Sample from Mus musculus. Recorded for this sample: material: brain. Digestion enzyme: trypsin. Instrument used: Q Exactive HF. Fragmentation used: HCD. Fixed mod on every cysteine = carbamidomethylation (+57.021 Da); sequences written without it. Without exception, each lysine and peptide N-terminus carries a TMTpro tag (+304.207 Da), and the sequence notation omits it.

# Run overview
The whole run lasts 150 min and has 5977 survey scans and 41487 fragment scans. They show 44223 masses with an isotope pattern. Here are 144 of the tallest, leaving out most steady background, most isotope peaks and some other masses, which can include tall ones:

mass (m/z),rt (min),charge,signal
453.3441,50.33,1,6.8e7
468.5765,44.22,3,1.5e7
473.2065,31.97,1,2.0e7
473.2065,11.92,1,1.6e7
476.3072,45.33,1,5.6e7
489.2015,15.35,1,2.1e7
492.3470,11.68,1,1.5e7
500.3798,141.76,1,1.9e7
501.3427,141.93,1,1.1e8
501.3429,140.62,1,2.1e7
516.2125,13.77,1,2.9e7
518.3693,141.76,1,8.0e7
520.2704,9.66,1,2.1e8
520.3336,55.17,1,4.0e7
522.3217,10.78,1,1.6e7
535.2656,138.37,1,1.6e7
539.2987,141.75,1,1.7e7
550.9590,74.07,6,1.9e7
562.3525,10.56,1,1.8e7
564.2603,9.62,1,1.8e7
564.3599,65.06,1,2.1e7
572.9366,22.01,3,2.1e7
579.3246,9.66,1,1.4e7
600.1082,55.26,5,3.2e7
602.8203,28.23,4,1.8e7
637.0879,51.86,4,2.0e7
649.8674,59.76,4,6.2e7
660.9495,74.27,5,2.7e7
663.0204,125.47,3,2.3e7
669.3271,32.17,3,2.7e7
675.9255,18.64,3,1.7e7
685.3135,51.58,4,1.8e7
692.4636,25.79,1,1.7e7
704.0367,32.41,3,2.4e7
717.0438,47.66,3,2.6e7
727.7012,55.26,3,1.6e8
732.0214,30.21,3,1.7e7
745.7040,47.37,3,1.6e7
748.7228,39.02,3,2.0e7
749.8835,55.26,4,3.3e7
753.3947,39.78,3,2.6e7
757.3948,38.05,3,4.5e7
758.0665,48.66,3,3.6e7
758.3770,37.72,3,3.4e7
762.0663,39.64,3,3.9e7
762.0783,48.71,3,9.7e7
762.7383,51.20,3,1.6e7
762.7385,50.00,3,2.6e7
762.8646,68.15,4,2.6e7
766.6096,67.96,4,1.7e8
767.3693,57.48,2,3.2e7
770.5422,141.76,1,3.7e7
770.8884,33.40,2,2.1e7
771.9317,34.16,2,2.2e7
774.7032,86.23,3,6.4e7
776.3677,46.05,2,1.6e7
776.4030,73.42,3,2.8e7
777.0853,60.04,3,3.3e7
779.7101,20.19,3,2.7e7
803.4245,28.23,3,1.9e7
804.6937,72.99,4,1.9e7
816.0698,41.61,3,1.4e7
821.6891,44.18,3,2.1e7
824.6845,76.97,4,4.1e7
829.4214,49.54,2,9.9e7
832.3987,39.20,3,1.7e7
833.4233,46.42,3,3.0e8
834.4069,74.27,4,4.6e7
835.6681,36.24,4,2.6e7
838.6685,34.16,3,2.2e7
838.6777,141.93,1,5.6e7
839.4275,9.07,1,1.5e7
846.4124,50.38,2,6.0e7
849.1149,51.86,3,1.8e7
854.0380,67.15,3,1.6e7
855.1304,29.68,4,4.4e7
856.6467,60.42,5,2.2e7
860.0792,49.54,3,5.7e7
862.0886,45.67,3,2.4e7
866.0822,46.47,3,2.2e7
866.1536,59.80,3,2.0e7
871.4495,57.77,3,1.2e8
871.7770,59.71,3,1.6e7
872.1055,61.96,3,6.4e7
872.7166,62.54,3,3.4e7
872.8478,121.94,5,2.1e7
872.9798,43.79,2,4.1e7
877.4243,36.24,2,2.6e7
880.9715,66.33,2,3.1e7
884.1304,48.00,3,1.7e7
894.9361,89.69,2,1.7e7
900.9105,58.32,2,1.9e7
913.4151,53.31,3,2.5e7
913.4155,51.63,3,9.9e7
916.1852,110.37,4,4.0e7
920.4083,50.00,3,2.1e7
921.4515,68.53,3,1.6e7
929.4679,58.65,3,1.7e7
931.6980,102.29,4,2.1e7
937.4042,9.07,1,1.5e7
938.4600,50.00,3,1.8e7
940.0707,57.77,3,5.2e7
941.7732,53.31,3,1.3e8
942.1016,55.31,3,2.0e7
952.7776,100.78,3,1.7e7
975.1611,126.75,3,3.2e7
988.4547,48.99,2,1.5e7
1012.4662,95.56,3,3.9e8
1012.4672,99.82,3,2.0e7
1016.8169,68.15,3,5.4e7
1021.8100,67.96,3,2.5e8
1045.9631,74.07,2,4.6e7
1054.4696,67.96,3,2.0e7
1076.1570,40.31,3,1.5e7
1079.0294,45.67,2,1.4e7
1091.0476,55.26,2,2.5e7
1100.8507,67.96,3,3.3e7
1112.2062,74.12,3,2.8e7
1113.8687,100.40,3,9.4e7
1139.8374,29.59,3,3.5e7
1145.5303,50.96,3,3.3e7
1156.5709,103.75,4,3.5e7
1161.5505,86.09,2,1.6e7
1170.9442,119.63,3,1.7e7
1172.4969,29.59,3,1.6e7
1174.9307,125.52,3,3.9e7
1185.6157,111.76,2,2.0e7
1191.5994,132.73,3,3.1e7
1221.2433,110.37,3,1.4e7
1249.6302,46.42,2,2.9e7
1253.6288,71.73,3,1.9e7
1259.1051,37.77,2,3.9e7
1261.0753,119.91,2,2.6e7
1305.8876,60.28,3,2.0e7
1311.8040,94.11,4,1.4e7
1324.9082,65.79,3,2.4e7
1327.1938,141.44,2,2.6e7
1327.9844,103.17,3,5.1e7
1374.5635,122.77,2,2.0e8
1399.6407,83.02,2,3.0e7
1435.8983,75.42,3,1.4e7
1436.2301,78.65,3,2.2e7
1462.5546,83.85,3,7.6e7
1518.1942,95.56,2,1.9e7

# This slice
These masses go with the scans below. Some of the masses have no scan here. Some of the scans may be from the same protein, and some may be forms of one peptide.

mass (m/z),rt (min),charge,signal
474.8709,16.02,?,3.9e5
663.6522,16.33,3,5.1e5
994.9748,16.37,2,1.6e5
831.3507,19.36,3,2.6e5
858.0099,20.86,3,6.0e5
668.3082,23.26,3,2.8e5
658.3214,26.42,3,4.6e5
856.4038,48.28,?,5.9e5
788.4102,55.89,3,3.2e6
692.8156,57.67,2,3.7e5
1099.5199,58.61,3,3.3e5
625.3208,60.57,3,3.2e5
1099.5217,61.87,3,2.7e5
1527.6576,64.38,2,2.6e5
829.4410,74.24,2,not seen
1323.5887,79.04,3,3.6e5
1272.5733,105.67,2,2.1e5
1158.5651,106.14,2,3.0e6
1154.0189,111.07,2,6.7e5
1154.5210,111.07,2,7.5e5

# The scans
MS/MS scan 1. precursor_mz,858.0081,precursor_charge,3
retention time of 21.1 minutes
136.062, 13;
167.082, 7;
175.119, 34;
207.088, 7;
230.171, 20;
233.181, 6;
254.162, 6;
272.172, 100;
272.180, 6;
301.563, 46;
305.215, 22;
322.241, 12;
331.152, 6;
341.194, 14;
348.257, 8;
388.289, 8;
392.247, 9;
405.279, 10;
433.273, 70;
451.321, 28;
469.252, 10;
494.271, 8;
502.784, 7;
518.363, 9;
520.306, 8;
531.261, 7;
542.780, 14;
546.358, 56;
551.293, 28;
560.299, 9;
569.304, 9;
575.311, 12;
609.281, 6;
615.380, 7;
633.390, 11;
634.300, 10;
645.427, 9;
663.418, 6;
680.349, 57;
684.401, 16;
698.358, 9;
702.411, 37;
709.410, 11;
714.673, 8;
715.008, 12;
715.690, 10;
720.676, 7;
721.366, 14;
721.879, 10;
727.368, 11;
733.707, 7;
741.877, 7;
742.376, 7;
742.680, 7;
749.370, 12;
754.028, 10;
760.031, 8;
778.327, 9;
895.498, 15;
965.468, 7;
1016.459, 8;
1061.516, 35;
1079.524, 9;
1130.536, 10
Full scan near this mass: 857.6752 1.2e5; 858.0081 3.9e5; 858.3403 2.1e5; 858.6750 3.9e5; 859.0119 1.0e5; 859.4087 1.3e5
Candidates: {"QLSS[Phospho]PNHS[Phospho]PSQS[Phospho]PNQS[Phospho]PR": "75%", "QLSS[Phospho]PNHSPS[Phospho]QS[Phospho]PNQS[Phospho]PR": "10%", "QLSS[Phospho]PNHS[Phospho]PS[Phospho]QSPNQS[Phospho]PR": "5%"}
Protein: Formin-2 (Fmn2, Q9JL04)
Fragments explained for the first candidate:
mz,ion
272.17,y2
433.27,b1
680.35,y6-H3PO4
546.36,b2
702.41,b4-H3PO4
175.12,y1
305.22,whole tag
341.19,y3-H3PO4
633.39,b3
1130.54,b7-H2O
469.25,y4-H3PO4
405.28,a1
518.36,a2
778.33,y6
615.38,b3-H2O
609.28,b8-H3PO4²⁺
254.16,y2-H2O

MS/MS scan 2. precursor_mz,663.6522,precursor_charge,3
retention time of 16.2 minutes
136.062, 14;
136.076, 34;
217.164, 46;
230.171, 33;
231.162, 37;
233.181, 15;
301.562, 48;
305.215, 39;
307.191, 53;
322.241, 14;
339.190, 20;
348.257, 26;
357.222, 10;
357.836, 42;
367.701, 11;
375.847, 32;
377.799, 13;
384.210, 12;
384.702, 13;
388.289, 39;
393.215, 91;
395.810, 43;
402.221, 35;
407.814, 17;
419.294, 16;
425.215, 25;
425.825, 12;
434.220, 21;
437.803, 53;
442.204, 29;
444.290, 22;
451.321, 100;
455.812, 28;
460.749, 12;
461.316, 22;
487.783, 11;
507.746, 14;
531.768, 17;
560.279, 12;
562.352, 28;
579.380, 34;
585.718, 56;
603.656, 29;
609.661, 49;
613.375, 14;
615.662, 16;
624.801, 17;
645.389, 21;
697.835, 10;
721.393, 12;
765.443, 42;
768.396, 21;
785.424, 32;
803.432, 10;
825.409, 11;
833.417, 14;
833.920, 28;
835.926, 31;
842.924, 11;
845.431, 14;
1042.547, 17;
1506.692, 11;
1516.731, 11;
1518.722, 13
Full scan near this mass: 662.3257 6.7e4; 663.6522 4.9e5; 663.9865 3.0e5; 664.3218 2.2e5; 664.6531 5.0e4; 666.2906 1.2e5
Candidates: {"RM[Oxidation]S[Phospho]GDYNGEQK": "98%"}
Protein: Inactive phospholipase C-like protein 1 (Plcl1, Q3USB7)
Peaks accounted for:
mz,ion
451.32,y1
765.44,y4
305.22,whole tag
231.16,b1²⁺
579.38,y2
136.08,immonium Y
562.35,y2-NH3
425.22,b5-H3PO4²⁺
461.32,b1
339.19,b3-H3PO4²⁺
1042.55,y6
367.70,b4-H3PO4²⁺

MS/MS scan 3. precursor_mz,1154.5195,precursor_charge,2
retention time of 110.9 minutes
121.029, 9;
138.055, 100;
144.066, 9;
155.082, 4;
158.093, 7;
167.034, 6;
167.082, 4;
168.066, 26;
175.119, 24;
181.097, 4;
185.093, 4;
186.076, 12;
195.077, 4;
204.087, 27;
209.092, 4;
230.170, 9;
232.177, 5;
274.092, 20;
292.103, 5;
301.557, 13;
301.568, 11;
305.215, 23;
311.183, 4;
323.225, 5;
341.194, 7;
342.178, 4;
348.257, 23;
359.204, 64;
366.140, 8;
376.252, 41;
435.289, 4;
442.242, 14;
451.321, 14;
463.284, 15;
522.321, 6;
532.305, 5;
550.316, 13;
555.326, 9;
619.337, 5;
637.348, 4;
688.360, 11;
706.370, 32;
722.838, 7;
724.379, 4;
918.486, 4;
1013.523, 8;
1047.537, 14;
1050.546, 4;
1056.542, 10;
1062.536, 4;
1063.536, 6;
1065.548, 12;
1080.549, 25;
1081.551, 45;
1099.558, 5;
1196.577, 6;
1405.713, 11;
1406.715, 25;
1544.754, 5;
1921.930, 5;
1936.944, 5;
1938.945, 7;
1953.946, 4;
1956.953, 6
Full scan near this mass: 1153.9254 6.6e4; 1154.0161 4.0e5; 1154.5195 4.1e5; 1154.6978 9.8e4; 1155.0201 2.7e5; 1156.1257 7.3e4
Candidates: {"ASSSS[Phospho]PLDYSFQLT[Phospho]PSR as its M+1 isotope": "90%"}
Protein: Serine/threonine-protein kinase PAK 5 (Pak5, Q8C015)
Peaks accounted for:
mz,ion
359.20,y3
1081.55,y9-H3PO4+i
376.25,b1
706.37,b5-H3PO4
1080.55,y9-H3PO4
1406.72,y12-H3PO4+i
175.12,y1
348.26,a1
305.22,whole tag
463.28,b2
442.24,y4-H3PO4
550.32,b3
1405.71,y12-H3PO4
555.33,y5-H3PO4
341.19,y3-H2O
158.09,y1-NH3
522.32,a3
619.34,b4-H2O
532.31,b3-H2O
342.18,y3-NH3
435.29,a2
637.35,b4

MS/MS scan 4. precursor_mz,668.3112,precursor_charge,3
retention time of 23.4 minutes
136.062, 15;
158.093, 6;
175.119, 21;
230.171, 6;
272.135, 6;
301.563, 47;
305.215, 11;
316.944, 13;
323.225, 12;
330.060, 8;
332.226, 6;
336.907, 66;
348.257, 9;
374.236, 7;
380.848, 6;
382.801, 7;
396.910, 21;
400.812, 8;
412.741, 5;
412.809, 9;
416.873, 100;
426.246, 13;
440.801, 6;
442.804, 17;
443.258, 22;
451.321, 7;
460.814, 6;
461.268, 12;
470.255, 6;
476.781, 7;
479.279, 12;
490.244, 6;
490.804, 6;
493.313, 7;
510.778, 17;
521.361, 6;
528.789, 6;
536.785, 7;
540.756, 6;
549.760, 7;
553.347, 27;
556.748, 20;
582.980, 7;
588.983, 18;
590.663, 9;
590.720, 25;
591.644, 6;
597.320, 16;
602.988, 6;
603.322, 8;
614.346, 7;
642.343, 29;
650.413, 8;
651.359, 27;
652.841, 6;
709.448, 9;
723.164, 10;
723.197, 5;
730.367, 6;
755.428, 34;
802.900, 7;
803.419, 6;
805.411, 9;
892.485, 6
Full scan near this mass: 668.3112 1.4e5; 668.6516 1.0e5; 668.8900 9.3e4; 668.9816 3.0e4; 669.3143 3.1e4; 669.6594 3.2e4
Candidates: {"SSYLHQTS[Phospho]PQPAM[Oxidation]R": "75%", "SSYLHQT[Phospho]SPQPAM[Oxidation]R": "10%"}
Protein: Serine/threonine-protein kinase PAK 5 (Pak5, Q8C015)
Fragments explained for the first candidate:
mz,ion
755.43,b4
642.34,b3
651.36,y6-CH4SO
175.12,y1
510.78,b6²⁺
426.25,y4-CH4SO
479.28,b2
461.27,b2-H2O
305.22,whole tag
614.35,a3
892.49,b5
490.24,y4
158.09,y1-NH3

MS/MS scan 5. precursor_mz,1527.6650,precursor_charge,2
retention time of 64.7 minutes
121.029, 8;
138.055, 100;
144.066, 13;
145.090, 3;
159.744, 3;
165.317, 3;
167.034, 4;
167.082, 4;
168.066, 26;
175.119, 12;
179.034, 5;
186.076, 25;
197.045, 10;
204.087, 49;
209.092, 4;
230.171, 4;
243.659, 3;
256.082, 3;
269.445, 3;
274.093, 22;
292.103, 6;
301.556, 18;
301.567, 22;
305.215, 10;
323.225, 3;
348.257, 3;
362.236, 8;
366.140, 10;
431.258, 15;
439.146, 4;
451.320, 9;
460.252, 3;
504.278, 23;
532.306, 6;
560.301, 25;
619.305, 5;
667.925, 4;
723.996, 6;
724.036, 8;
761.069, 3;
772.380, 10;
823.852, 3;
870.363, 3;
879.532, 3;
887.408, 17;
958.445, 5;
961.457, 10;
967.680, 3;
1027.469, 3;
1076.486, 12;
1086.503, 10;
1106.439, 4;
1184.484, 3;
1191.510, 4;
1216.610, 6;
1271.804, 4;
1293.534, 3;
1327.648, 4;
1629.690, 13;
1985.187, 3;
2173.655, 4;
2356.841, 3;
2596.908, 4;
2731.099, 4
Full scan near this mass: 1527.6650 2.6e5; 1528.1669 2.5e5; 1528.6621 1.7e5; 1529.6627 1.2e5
Candidates: {"GS[Phospho]EPDDAQLQPPEDDDVNEDTVER": "99%"}
Protein: RELT-like protein 2 (Rell2, Q8BRJ3)
Peaks accounted for:
mz,ion
560.30,b3-H3PO4
504.28,y4
887.41,b6-H3PO4
431.26,b2-H3PO4
1629.69,y14
175.12,y1
1076.49,y9
961.46,y8
1086.50,b8-H3PO4
772.38,b5-H3PO4
305.22,whole tag
362.24,b1
958.45,b7-H3PO4
619.31,y5
1191.51,y10
1327.65,b10-H3PO4
870.36,b5
1184.48,b8

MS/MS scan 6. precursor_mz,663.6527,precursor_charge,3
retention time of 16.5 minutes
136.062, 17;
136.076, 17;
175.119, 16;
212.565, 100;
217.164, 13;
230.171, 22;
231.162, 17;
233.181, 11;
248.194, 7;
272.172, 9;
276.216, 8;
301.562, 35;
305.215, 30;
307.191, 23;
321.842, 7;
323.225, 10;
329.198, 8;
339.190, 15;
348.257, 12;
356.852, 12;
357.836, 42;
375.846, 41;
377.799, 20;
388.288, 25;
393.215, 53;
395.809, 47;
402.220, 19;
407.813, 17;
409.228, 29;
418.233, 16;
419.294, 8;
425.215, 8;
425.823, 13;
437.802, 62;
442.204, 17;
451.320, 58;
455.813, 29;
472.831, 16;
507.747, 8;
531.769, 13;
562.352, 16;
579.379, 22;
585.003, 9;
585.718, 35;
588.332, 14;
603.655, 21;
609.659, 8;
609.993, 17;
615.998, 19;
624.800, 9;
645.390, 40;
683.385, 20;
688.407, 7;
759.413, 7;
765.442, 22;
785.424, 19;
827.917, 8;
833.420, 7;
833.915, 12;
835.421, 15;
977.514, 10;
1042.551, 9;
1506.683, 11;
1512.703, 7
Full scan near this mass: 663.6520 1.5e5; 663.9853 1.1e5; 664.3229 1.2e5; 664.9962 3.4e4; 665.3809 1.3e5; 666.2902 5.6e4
The same precursor as scan 2 and at about the same time. Recurring here: that scan's b1²⁺, y1, y2, y4 and y6.
Candidates: {"RM[Oxidation]S[Phospho]GDYNGEQK": "90%"}
Protein: Inactive phospholipase C-like protein 1 (Plcl1, Q3USB7)
Peaks accounted for:
mz,ion
451.32,y1
305.22,whole tag
765.44,y4
579.38,y2
136.08,immonium Y
231.16,b1²⁺
562.35,y2-NH3
339.19,b3-H3PO4²⁺
1042.55,y6
425.22,b5-H3PO4²⁺

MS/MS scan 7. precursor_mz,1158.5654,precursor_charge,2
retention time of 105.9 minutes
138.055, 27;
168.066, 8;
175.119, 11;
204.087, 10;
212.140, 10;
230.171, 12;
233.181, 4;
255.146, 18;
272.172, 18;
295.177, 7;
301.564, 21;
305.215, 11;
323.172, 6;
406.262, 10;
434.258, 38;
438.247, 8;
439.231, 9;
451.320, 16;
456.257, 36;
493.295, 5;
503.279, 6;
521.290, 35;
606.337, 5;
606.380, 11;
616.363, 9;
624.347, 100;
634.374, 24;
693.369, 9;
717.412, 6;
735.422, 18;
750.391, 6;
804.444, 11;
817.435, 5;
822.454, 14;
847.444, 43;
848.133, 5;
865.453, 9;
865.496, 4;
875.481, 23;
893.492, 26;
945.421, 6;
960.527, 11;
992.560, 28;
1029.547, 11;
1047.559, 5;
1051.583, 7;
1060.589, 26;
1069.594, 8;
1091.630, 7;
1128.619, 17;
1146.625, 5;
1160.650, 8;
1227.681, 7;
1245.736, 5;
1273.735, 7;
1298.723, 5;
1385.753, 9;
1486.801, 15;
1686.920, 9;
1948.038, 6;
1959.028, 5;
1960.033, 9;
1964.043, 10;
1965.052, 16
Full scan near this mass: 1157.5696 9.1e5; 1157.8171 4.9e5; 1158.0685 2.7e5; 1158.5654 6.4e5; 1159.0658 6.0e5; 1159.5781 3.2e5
Candidates: {"ESITSAVVS[Phospho]LPGS[Phospho]PAPSPR": "99%"}
Protein: Formin-2 (Fmn2, Q9JL04)
Peaks accounted for:
mz,ion
624.35,y6
847.44,y9-H3PO4
434.26,b1
456.26,y4
521.29,b2
992.56,b7
893.49,b6
634.37,b3
875.48,b6-H2O
255.15,y2-NH3
735.42,b4
272.17,y2
822.45,b5
804.44,b5-H2O
305.22,whole tag
606.38,a3
175.12,y1
960.53,y10-H3PO4
406.26,a1
439.23,y4-NH3
693.37,y7-H3PO4
616.36,b3-H2O
1160.65,b9-H3PO4
438.25,y4-H2O
1273.74,b10-H3PO4
1091.63,b8
750.39,y8-H3PO4
945.42,y9
717.41,b4-H2O
503.28,b2-H2O
493.30,a2
606.34,y6-H2O
865.50,a6

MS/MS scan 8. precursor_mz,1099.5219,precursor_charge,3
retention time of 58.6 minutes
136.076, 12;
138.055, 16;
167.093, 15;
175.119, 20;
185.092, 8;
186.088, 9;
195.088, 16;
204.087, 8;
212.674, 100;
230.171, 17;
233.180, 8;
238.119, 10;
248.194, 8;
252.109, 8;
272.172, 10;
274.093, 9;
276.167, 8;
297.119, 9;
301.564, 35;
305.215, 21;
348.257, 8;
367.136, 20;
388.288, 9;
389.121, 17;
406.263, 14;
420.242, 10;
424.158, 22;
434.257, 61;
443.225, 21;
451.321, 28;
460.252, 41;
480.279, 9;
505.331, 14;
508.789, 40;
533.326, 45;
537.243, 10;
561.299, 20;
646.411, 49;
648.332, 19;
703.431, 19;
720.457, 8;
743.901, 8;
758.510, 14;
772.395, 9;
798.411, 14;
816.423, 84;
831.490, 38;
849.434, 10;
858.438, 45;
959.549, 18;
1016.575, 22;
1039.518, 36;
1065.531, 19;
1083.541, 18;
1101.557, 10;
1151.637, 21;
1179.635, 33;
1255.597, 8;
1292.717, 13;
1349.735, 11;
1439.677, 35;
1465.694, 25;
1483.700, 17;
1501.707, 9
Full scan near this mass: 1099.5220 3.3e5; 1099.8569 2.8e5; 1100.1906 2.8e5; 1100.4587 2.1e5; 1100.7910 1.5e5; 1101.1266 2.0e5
Candidates: {"EVLGQQGYIGHGGDPSS[Phospho]EPTSPASTPSTR": "40%", "EVLGQQGYIGHGGDPS[Phospho]SEPTSPASTPSTR": "25%", "EVLGQQGYIGHGGDPSSEPT[Phospho]SPASTPSTR": "20%", "EVLGQQGYIGHGGDPSSEPTS[Phospho]PASTPSTR": "15%"}
Protein: Tripartite motif-containing protein 46 (Trim46, Q7TNM2)
Fragments explained for the first candidate:
mz,ion
816.42,y8
434.26,b1
646.41,b3
533.33,b2
858.44,b14²⁺
460.25,y4
831.49,b5
1179.64,b8
1016.58,b7
443.23,y4-NH3
305.22,whole tag
1151.64,a8
367.14,internal HGGD
561.30,y5
175.12,y1
648.33,y6
703.43,b4
1083.54,y11-H2O
959.55,b6
1483.70,y15-H3PO4
195.09,internal GH
167.09,internal GH-CO
798.41,y8-H2O
406.26,a1
505.33,a2
1292.72,b9
136.08,immonium Y
1349.74,b10
849.43,b14-H2O²⁺
1101.56,y11
186.09,internal GQ
185.09,internal PS
252.11,internal GHG
276.17,y2
743.90,b11²⁺

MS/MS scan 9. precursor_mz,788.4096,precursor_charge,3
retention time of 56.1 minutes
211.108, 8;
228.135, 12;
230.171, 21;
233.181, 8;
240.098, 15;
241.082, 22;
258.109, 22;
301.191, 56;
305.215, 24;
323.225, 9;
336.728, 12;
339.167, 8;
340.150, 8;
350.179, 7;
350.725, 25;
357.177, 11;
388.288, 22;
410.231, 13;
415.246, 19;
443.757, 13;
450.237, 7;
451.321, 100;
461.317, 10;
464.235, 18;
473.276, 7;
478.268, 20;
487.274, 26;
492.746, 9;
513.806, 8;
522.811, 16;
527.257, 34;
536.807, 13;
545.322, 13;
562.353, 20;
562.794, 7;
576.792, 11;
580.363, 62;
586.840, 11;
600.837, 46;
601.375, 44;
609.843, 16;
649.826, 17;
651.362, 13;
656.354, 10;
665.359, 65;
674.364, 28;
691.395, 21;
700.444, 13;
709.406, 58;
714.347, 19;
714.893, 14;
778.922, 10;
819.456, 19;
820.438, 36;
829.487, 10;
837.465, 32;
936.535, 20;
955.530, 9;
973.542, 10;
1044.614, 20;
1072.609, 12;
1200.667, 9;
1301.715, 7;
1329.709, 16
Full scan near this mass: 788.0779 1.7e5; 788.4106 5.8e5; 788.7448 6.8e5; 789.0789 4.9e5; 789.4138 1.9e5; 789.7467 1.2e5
Candidates: {"RGT[Phospho]VEGSVQEVQEEK": "99%"}
Protein: PHD finger protein 24 (Phf24, Q80TL4)
Peaks accounted for:
mz,ion
451.32,y1
665.36,b10-H3PO4²⁺
580.36,y2
709.41,y3
301.19,b3-H3PO4²⁺
600.84,b9-H3PO4²⁺
601.38,b3-H3PO4
820.44,y4-NH3
527.26,b7-H2O²⁺
837.47,y4
487.27,b7-H3PO4²⁺
350.73,b4-H3PO4²⁺
305.22,whole tag
258.11,internal QE
691.40,y3-H2O
562.35,y2-H2O
936.54,y5
714.35,b10²⁺
415.25,b5-H3PO4²⁺
819.46,y4-H2O
464.24,b5²⁺
649.83,b9²⁺
1329.71,b10-H3PO4
240.10,internal QE-H2O
714.89,b11-H3PO4²⁺
536.81,b8-H3PO4²⁺
410.23,y4-H2O²⁺
443.76,b6-H3PO4²⁺
700.44,b4-H3PO4
228.14,internal VQ
1072.61,b8-H3PO4
576.79,b8-H2O²⁺
357.18,internal VQE
829.49,b5-H3PO4
461.32,b1
973.54,b7-H3PO4
778.92,b12-H3PO4²⁺
1200.67,b9-H3PO4
492.75,b6²⁺
339.17,internal VQE-H2O
350.18,b3²⁺

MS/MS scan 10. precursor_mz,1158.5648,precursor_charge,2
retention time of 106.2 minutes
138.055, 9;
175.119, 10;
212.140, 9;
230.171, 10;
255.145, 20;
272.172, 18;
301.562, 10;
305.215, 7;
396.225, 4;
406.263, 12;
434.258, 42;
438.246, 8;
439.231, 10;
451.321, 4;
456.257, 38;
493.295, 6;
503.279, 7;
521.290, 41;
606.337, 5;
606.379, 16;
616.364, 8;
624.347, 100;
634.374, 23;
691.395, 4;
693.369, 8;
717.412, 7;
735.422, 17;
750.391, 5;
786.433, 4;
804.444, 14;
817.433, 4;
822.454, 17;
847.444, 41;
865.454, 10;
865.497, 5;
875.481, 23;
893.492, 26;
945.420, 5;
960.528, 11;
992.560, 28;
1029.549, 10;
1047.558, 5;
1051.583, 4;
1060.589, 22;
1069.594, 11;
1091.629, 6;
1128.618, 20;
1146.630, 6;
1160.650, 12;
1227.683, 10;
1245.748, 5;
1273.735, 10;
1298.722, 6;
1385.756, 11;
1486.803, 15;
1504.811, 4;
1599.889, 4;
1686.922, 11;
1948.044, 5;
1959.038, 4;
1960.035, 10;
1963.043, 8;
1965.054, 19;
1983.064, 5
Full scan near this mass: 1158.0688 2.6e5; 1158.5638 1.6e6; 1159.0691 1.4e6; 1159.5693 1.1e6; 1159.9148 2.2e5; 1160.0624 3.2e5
Same precursor as scan 7 and at about the same time. The peaks in common include that scan's b6, b7, b8, y1, y2, y4, y6 and y9.
Candidates: {"ESITSAVVS[Phospho]LPGS[Phospho]PAPSPR": "99%"}
Protein: Formin-2 (Fmn2, Q9JL04)
Peaks accounted for:
mz,ion
624.35,y6
434.26,b1
521.29,b2
847.44,y9-H3PO4
456.26,y4
992.56,b7
893.49,b6
634.37,b3
875.48,b6-H2O
255.15,y2-NH3
272.17,y2
735.42,b4
822.45,b5
606.38,a3
804.44,b5-H2O
1160.65,b9-H3PO4
406.26,a1
960.53,y10-H3PO4
439.23,y4-NH3
1273.74,b10-H3PO4
175.12,y1
616.36,b3-H2O
438.25,y4-H2O
693.37,y7-H3PO4
305.22,whole tag
503.28,b2-H2O
717.41,b4-H2O
1091.63,b8
493.30,a2
865.50,a6
750.39,y8-H3PO4
945.42,y9
606.34,y6-H2O

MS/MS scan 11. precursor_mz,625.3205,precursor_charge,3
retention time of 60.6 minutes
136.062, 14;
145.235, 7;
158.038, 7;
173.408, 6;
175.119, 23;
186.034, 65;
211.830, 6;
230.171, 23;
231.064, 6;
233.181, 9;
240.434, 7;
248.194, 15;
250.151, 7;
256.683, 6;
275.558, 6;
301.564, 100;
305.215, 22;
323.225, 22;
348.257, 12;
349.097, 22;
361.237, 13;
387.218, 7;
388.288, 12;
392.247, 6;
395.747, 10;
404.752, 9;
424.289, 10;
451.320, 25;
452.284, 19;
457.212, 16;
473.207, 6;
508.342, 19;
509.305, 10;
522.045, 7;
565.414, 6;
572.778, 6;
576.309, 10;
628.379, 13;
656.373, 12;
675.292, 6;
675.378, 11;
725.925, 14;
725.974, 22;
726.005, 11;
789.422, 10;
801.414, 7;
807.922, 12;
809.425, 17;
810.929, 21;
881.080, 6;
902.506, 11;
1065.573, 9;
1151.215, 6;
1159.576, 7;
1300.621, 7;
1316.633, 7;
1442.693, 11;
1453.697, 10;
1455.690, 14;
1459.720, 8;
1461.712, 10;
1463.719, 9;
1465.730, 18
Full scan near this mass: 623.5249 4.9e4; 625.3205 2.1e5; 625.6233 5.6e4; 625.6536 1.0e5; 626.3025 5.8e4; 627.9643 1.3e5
Candidates: {"FGFSQDS[Phospho]GRGK": "70%", "FGFS[Phospho]QDSGRGK": "30%"}
Protein: Leucine zipper putative tumor suppressor 1 (Lzts1, P60853)
Fragments explained for the first candidate:
mz,ion
451.32,y1
305.22,whole tag
508.34,y2
452.28,b1
361.24,y4²⁺
628.38,a3
656.37,b3
509.31,b2
395.75,y5-H3PO4²⁺
424.29,a1
675.29,b9-NH3²⁺

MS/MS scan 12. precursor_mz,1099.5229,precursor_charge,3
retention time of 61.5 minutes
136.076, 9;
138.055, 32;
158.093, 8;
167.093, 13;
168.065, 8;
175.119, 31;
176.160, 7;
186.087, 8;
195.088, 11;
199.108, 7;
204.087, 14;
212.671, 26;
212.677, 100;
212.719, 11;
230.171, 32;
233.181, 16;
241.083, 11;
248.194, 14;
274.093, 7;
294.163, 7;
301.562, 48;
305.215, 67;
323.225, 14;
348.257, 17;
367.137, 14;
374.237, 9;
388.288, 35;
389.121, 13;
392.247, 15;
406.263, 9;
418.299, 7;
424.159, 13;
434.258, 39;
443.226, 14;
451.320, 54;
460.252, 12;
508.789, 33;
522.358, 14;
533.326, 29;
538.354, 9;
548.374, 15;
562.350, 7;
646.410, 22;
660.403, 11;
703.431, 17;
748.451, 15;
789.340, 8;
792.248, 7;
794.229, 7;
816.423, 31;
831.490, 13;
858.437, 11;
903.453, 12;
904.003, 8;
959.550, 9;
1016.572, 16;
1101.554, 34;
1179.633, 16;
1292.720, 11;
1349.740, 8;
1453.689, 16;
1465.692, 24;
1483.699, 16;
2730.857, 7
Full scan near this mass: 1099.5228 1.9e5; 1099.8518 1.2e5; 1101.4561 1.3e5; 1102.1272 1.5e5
Candidates: {"EVLGQQGYIGHGGDPSS[Phospho]EPTSPASTPSTR": "55%", "EVLGQQGYIGHGGDPS[Phospho]SEPTSPASTPSTR": "40%"}
Protein: Tripartite motif-containing protein 46 (Trim46, Q7TNM2)
Fragments explained for the first candidate:
mz,ion
305.22,whole tag
434.26,b1
1101.55,y11
175.12,y1
816.42,y8
533.33,b2
646.41,b3
703.43,b4
1179.63,b8
1016.57,b7
1483.70,y15-H3PO4
367.14,internal HGGD
443.23,y4-NH3
831.49,b5
460.25,y4
903.45,y9
1292.72,b9
858.44,b14²⁺
406.26,a1
136.08,immonium Y
959.55,b6
1349.74,b10
158.09,y1-NH3

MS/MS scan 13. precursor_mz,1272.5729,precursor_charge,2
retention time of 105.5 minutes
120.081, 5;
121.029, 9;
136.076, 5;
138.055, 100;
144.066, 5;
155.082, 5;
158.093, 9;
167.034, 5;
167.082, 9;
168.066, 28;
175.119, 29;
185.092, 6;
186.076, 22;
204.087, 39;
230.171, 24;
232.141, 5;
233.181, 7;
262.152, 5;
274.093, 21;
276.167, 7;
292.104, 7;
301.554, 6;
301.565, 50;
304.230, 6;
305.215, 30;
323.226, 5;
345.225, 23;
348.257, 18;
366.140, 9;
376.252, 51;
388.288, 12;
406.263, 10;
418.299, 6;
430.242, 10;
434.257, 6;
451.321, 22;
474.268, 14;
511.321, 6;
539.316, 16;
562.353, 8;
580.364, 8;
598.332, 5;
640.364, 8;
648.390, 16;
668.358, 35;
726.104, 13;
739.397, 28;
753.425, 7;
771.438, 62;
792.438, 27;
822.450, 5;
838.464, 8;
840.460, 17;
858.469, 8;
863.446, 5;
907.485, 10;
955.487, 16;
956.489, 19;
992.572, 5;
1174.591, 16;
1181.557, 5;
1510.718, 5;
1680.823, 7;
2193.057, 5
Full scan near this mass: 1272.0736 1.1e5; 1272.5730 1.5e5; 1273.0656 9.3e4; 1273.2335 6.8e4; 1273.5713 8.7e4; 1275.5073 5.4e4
Candidates: {"AYEAVS[Phospho]IEQDDS[Phospho]PSLELGR as its M+1 isotope": "98%"}
Protein: Leucine-rich repeat transmembrane neuronal protein 4 (Lrrtm4, Q80XG9)
Peaks accounted for:
mz,ion
771.44,y7
376.25,b1
668.36,b3
305.22,whole tag
175.12,y1
739.40,b4
345.23,y3
956.49,y9-H3PO4+i
348.26,a1
840.46,y8-H3PO4
955.49,y9-H3PO4
539.32,b2
474.27,y4
907.49,b6-H3PO4
158.09,y1-NH3
838.46,b5
640.36,a3
753.43,y7-H2O
511.32,a2
136.08,immonium Y
232.14,y2

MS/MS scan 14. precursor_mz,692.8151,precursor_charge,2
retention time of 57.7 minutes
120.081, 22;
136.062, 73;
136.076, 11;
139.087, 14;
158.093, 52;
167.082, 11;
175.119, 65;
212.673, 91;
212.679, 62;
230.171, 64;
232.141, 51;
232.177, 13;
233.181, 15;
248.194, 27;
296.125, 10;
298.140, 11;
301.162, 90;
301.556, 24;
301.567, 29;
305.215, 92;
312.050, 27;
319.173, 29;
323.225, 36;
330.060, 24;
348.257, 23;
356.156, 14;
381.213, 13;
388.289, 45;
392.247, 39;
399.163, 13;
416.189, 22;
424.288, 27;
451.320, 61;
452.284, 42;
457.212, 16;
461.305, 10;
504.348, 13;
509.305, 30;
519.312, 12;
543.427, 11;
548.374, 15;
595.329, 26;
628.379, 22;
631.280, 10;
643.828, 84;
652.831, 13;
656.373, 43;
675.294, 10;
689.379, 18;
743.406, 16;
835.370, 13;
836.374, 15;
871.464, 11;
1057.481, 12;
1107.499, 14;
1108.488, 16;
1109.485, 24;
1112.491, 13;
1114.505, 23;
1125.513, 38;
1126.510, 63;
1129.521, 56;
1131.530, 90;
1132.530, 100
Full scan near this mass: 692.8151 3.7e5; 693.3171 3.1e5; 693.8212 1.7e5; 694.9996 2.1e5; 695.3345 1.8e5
Candidates: {"FGFSQDS[Phospho]GR": "99%"}
Protein: Leucine zipper putative tumor suppressor 1 (Lzts1, P60853)
Peaks accounted for:
mz,ion
305.22,whole tag
301.16,y3-H3PO4
643.83,precursor-H3PO4²⁺
175.12,y1
158.09,y1-NH3
232.14,y2
656.37,b3
452.28,b1
509.31,b2
424.29,a1
628.38,a3
120.08,immonium F
416.19,y4-H3PO4
743.41,b4
835.37,y8-H3PO4
871.46,b5
631.28,y6-H3PO4

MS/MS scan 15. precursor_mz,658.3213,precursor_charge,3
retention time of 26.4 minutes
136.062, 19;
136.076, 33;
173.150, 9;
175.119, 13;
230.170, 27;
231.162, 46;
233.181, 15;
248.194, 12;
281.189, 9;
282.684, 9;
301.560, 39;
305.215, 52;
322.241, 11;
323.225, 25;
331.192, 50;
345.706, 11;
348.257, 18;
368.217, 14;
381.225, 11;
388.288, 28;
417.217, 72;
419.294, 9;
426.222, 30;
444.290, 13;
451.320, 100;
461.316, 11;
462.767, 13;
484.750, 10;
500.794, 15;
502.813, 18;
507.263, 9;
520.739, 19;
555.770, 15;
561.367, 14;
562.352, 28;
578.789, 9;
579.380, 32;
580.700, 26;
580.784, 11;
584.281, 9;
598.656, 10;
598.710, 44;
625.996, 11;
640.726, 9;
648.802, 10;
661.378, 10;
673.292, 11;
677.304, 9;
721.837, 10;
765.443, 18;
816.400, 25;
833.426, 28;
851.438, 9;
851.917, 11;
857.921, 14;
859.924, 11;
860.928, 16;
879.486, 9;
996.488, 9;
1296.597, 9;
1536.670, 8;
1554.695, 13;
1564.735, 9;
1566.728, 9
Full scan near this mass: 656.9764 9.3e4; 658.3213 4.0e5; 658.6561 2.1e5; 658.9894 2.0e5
Compared with scan 2, the neutral mass is about 15.99 Da lighter. Shared peaks include scan 2's b1, b1²⁺, y1, y2 and y4.
Candidates: {"RMS[Phospho]GDYNGEQK": "99%"}
Protein: Inactive phospholipase C-like protein 1 (Plcl1, Q3USB7)
Peaks accounted for:
mz,ion
451.32,y1
417.22,b5-H3PO4²⁺
305.22,whole tag
331.19,b3-H3PO4²⁺
231.16,b1²⁺
136.08,immonium Y
579.38,y2
833.43,b5-H3PO4
562.35,y2-NH3
765.44,y4
555.77,b7-H3PO4²⁺
561.37,y2-H2O
461.32,b1
345.71,y3-H2O²⁺
661.38,b3-H3PO4
648.80,b9-H3PO4²⁺
584.28,b8-H3PO4²⁺
996.49,b6-H3PO4
879.49,y5
1296.60,b9-H3PO4

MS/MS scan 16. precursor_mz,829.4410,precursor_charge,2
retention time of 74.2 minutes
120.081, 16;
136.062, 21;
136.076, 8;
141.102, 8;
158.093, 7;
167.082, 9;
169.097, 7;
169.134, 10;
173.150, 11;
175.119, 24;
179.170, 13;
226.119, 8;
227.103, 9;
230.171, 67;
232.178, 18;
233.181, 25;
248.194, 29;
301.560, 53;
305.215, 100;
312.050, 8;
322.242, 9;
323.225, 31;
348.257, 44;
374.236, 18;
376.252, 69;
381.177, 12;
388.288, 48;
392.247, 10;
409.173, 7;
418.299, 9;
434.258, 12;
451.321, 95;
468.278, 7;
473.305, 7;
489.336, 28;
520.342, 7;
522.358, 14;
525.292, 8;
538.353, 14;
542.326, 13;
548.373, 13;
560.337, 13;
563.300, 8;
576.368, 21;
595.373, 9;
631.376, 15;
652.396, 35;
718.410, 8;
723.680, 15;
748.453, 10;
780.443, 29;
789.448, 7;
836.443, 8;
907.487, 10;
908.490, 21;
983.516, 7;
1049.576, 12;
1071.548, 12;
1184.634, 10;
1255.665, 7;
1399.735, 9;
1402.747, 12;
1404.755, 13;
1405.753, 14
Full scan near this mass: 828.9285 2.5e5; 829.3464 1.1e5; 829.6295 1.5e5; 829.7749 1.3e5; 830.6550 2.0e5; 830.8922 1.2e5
Candidates: {"ALSFS[Phospho]DGGSK as its M+1 isotope": "90%"}
Protein: Leucine zipper putative tumor suppressor 1 (Lzts1, P60853)
Peaks accounted for:
mz,ion
305.22,whole tag
451.32,y1
376.25,b1
348.26,a1
652.40,y4
489.34,b2
576.37,b3
908.49,b6-H3PO4+i
120.08,immonium F
538.35,y2
548.37,a3
907.49,b6-H3PO4
595.37,y3
836.44,y6-H3PO4
983.52,y7-H3PO4
520.34,y2-H2O

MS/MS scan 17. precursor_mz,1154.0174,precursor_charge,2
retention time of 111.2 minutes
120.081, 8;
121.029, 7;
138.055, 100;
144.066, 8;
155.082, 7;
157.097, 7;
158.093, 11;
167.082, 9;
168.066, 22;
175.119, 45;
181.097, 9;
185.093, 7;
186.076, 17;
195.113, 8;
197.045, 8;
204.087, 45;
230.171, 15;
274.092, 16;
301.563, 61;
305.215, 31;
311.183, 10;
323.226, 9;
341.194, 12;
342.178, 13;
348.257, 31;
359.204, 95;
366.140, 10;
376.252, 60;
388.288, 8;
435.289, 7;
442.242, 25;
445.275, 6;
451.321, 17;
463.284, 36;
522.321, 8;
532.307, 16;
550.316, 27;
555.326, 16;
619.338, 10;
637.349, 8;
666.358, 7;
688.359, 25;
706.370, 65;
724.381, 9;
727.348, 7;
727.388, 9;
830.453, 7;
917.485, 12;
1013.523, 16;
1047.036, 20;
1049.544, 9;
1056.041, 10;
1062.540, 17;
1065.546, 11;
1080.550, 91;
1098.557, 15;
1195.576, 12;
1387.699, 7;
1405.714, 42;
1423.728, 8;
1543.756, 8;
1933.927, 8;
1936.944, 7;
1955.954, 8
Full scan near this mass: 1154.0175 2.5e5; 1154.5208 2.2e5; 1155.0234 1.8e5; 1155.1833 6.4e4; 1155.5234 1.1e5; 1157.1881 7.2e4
Candidates: {"ASSSS[Phospho]PLDYSFQLT[Phospho]PSR": "98%"}
Protein: Serine/threonine-protein kinase PAK 5 (Pak5, Q8C015)
Peaks accounted for:
mz,ion
359.20,y3
1080.55,y9-H3PO4
706.37,b5-H3PO4
376.25,b1
175.12,y1
1405.71,y12-H3PO4
463.28,b2
305.22,whole tag
348.26,a1
550.32,b3
442.24,y4-H3PO4
555.33,y5-H3PO4
532.31,b3-H2O
342.18,y3-NH3
917.49,y8-H3PO4
1195.58,y10-H3PO4
341.19,y3-H2O
158.09,y1-NH3
619.34,b4-H2O
167.08,internal PS-H2O
120.08,immonium F
637.35,b4
522.32,a3
157.10,internal PS-CO
435.29,a2
830.45,y7-H3PO4
185.09,internal PS
445.28,b2-H2O

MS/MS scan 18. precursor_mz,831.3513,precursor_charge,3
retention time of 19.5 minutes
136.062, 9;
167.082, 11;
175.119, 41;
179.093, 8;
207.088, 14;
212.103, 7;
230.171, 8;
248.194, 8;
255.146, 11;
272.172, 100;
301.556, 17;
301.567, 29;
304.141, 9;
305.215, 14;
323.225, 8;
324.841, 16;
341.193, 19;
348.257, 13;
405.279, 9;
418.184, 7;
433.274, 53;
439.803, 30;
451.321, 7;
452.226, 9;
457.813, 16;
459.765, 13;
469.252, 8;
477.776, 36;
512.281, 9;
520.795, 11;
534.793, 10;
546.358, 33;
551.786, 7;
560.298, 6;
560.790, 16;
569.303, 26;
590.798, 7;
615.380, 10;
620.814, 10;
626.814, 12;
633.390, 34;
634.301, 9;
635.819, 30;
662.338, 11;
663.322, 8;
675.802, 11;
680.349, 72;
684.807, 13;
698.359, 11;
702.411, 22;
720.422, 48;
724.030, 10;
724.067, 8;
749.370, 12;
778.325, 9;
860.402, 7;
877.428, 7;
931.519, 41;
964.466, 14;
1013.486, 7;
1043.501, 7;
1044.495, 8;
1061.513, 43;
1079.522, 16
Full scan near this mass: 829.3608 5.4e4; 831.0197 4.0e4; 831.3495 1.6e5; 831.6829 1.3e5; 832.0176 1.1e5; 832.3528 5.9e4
Candidates: {"QLSSPNHS[Phospho]PSQS[Phospho]PNQS[Phospho]PR": "90%", "QLSSPNHS[Phospho]PS[Phospho]QSPNQS[Phospho]PR": "10%"}
Protein: Formin-2 (Fmn2, Q9JL04)
Fragments explained for the first candidate:
mz,ion
272.17,y2
680.35,y6-H3PO4
433.27,b1
720.42,b4
931.52,b6
175.12,y1
633.39,b3
546.36,b2
569.30,b8-H3PO4²⁺
702.41,b4-H2O
341.19,y3-H3PO4
305.22,whole tag
255.15,y2-NH3
615.38,b3-H2O
534.79,b7²⁺
778.33,y6
405.28,a1
469.25,y4-H3PO4
212.10,internal PN

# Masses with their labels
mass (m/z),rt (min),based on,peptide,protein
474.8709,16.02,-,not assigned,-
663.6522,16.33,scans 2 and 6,RM[Oxidation]S[Phospho]GDYNGEQK,Plcl1
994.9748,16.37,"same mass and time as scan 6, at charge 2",RM[Oxidation]S[Phospho]GDYNGEQK,Plcl1
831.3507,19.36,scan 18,QLSSPNHS[Phospho]PSQS[Phospho]PNQS[Phospho]PR (site uncertain),Fmn2
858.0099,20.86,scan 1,QLSS[Phospho]PNHS[Phospho]PSQS[Phospho]PNQS[Phospho]PR (site uncertain),Fmn2
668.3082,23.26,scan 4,SSYLHQTS[Phospho]PQPAM[Oxidation]R (site uncertain),Pak5
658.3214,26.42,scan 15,RMS[Phospho]GDYNGEQK,Plcl1
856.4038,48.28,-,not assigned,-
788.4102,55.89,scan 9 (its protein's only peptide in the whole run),RGT[Phospho]VEGSVQEVQEEK,Phf24 (rests on one peptide)
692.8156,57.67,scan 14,FGFSQDS[Phospho]GR,Lzts1
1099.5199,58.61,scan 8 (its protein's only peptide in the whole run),EVLGQQGYIGHGGDPSS[Phospho]EPTSPASTPSTR (site uncertain),Trim46 (rests on one peptide)
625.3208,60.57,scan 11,FGFSQDS[Phospho]GRGK (site uncertain),Lzts1
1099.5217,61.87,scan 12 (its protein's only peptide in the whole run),EVLGQQGYIGHGGDPSS[Phospho]EPTSPASTPSTR (site uncertain),Trim46 (rests on one peptide)
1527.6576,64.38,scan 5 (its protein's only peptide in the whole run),GS[Phospho]EPDDAQLQPPEDDDVNEDTVER,Rell2 (rests on one peptide)
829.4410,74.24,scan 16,ALSFS[Phospho]DGGSK as its M+1 isotope,Lzts1
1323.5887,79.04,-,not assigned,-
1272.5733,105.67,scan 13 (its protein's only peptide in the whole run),AYEAVS[Phospho]IEQDDS[Phospho]PSLELGR as its M+1 isotope,Lrrtm4 (rests on one peptide)
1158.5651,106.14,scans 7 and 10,ESITSAVVS[Phospho]LPGS[Phospho]PAPSPR,Fmn2
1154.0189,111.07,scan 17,ASSSS[Phospho]PLDYSFQLT[Phospho]PSR,Pak5
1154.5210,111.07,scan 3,ASSSS[Phospho]PLDYSFQLT[Phospho]PSR as its M+1 isotope,Pak5

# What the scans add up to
- Scans 1, 7, 10 and 18: 2 peptides of Formin-2 (Fmn2, Q9JL04). These scans cover residues 365-383 and 402-419 of its 1578 residues.
- Scans 3, 4 and 17: 2 peptides of Serine/threonine-protein kinase PAK 5 (Pak5, Q8C015). These scans cover residues 222-238 and 270-283 of its 719 residues.
- Scans 11, 14 and 16: 3 peptides of Leucine zipper putative tumor suppressor 1 (Lzts1, P60853). These scans cover residues 44-54 and 229-238 of its 599 residues.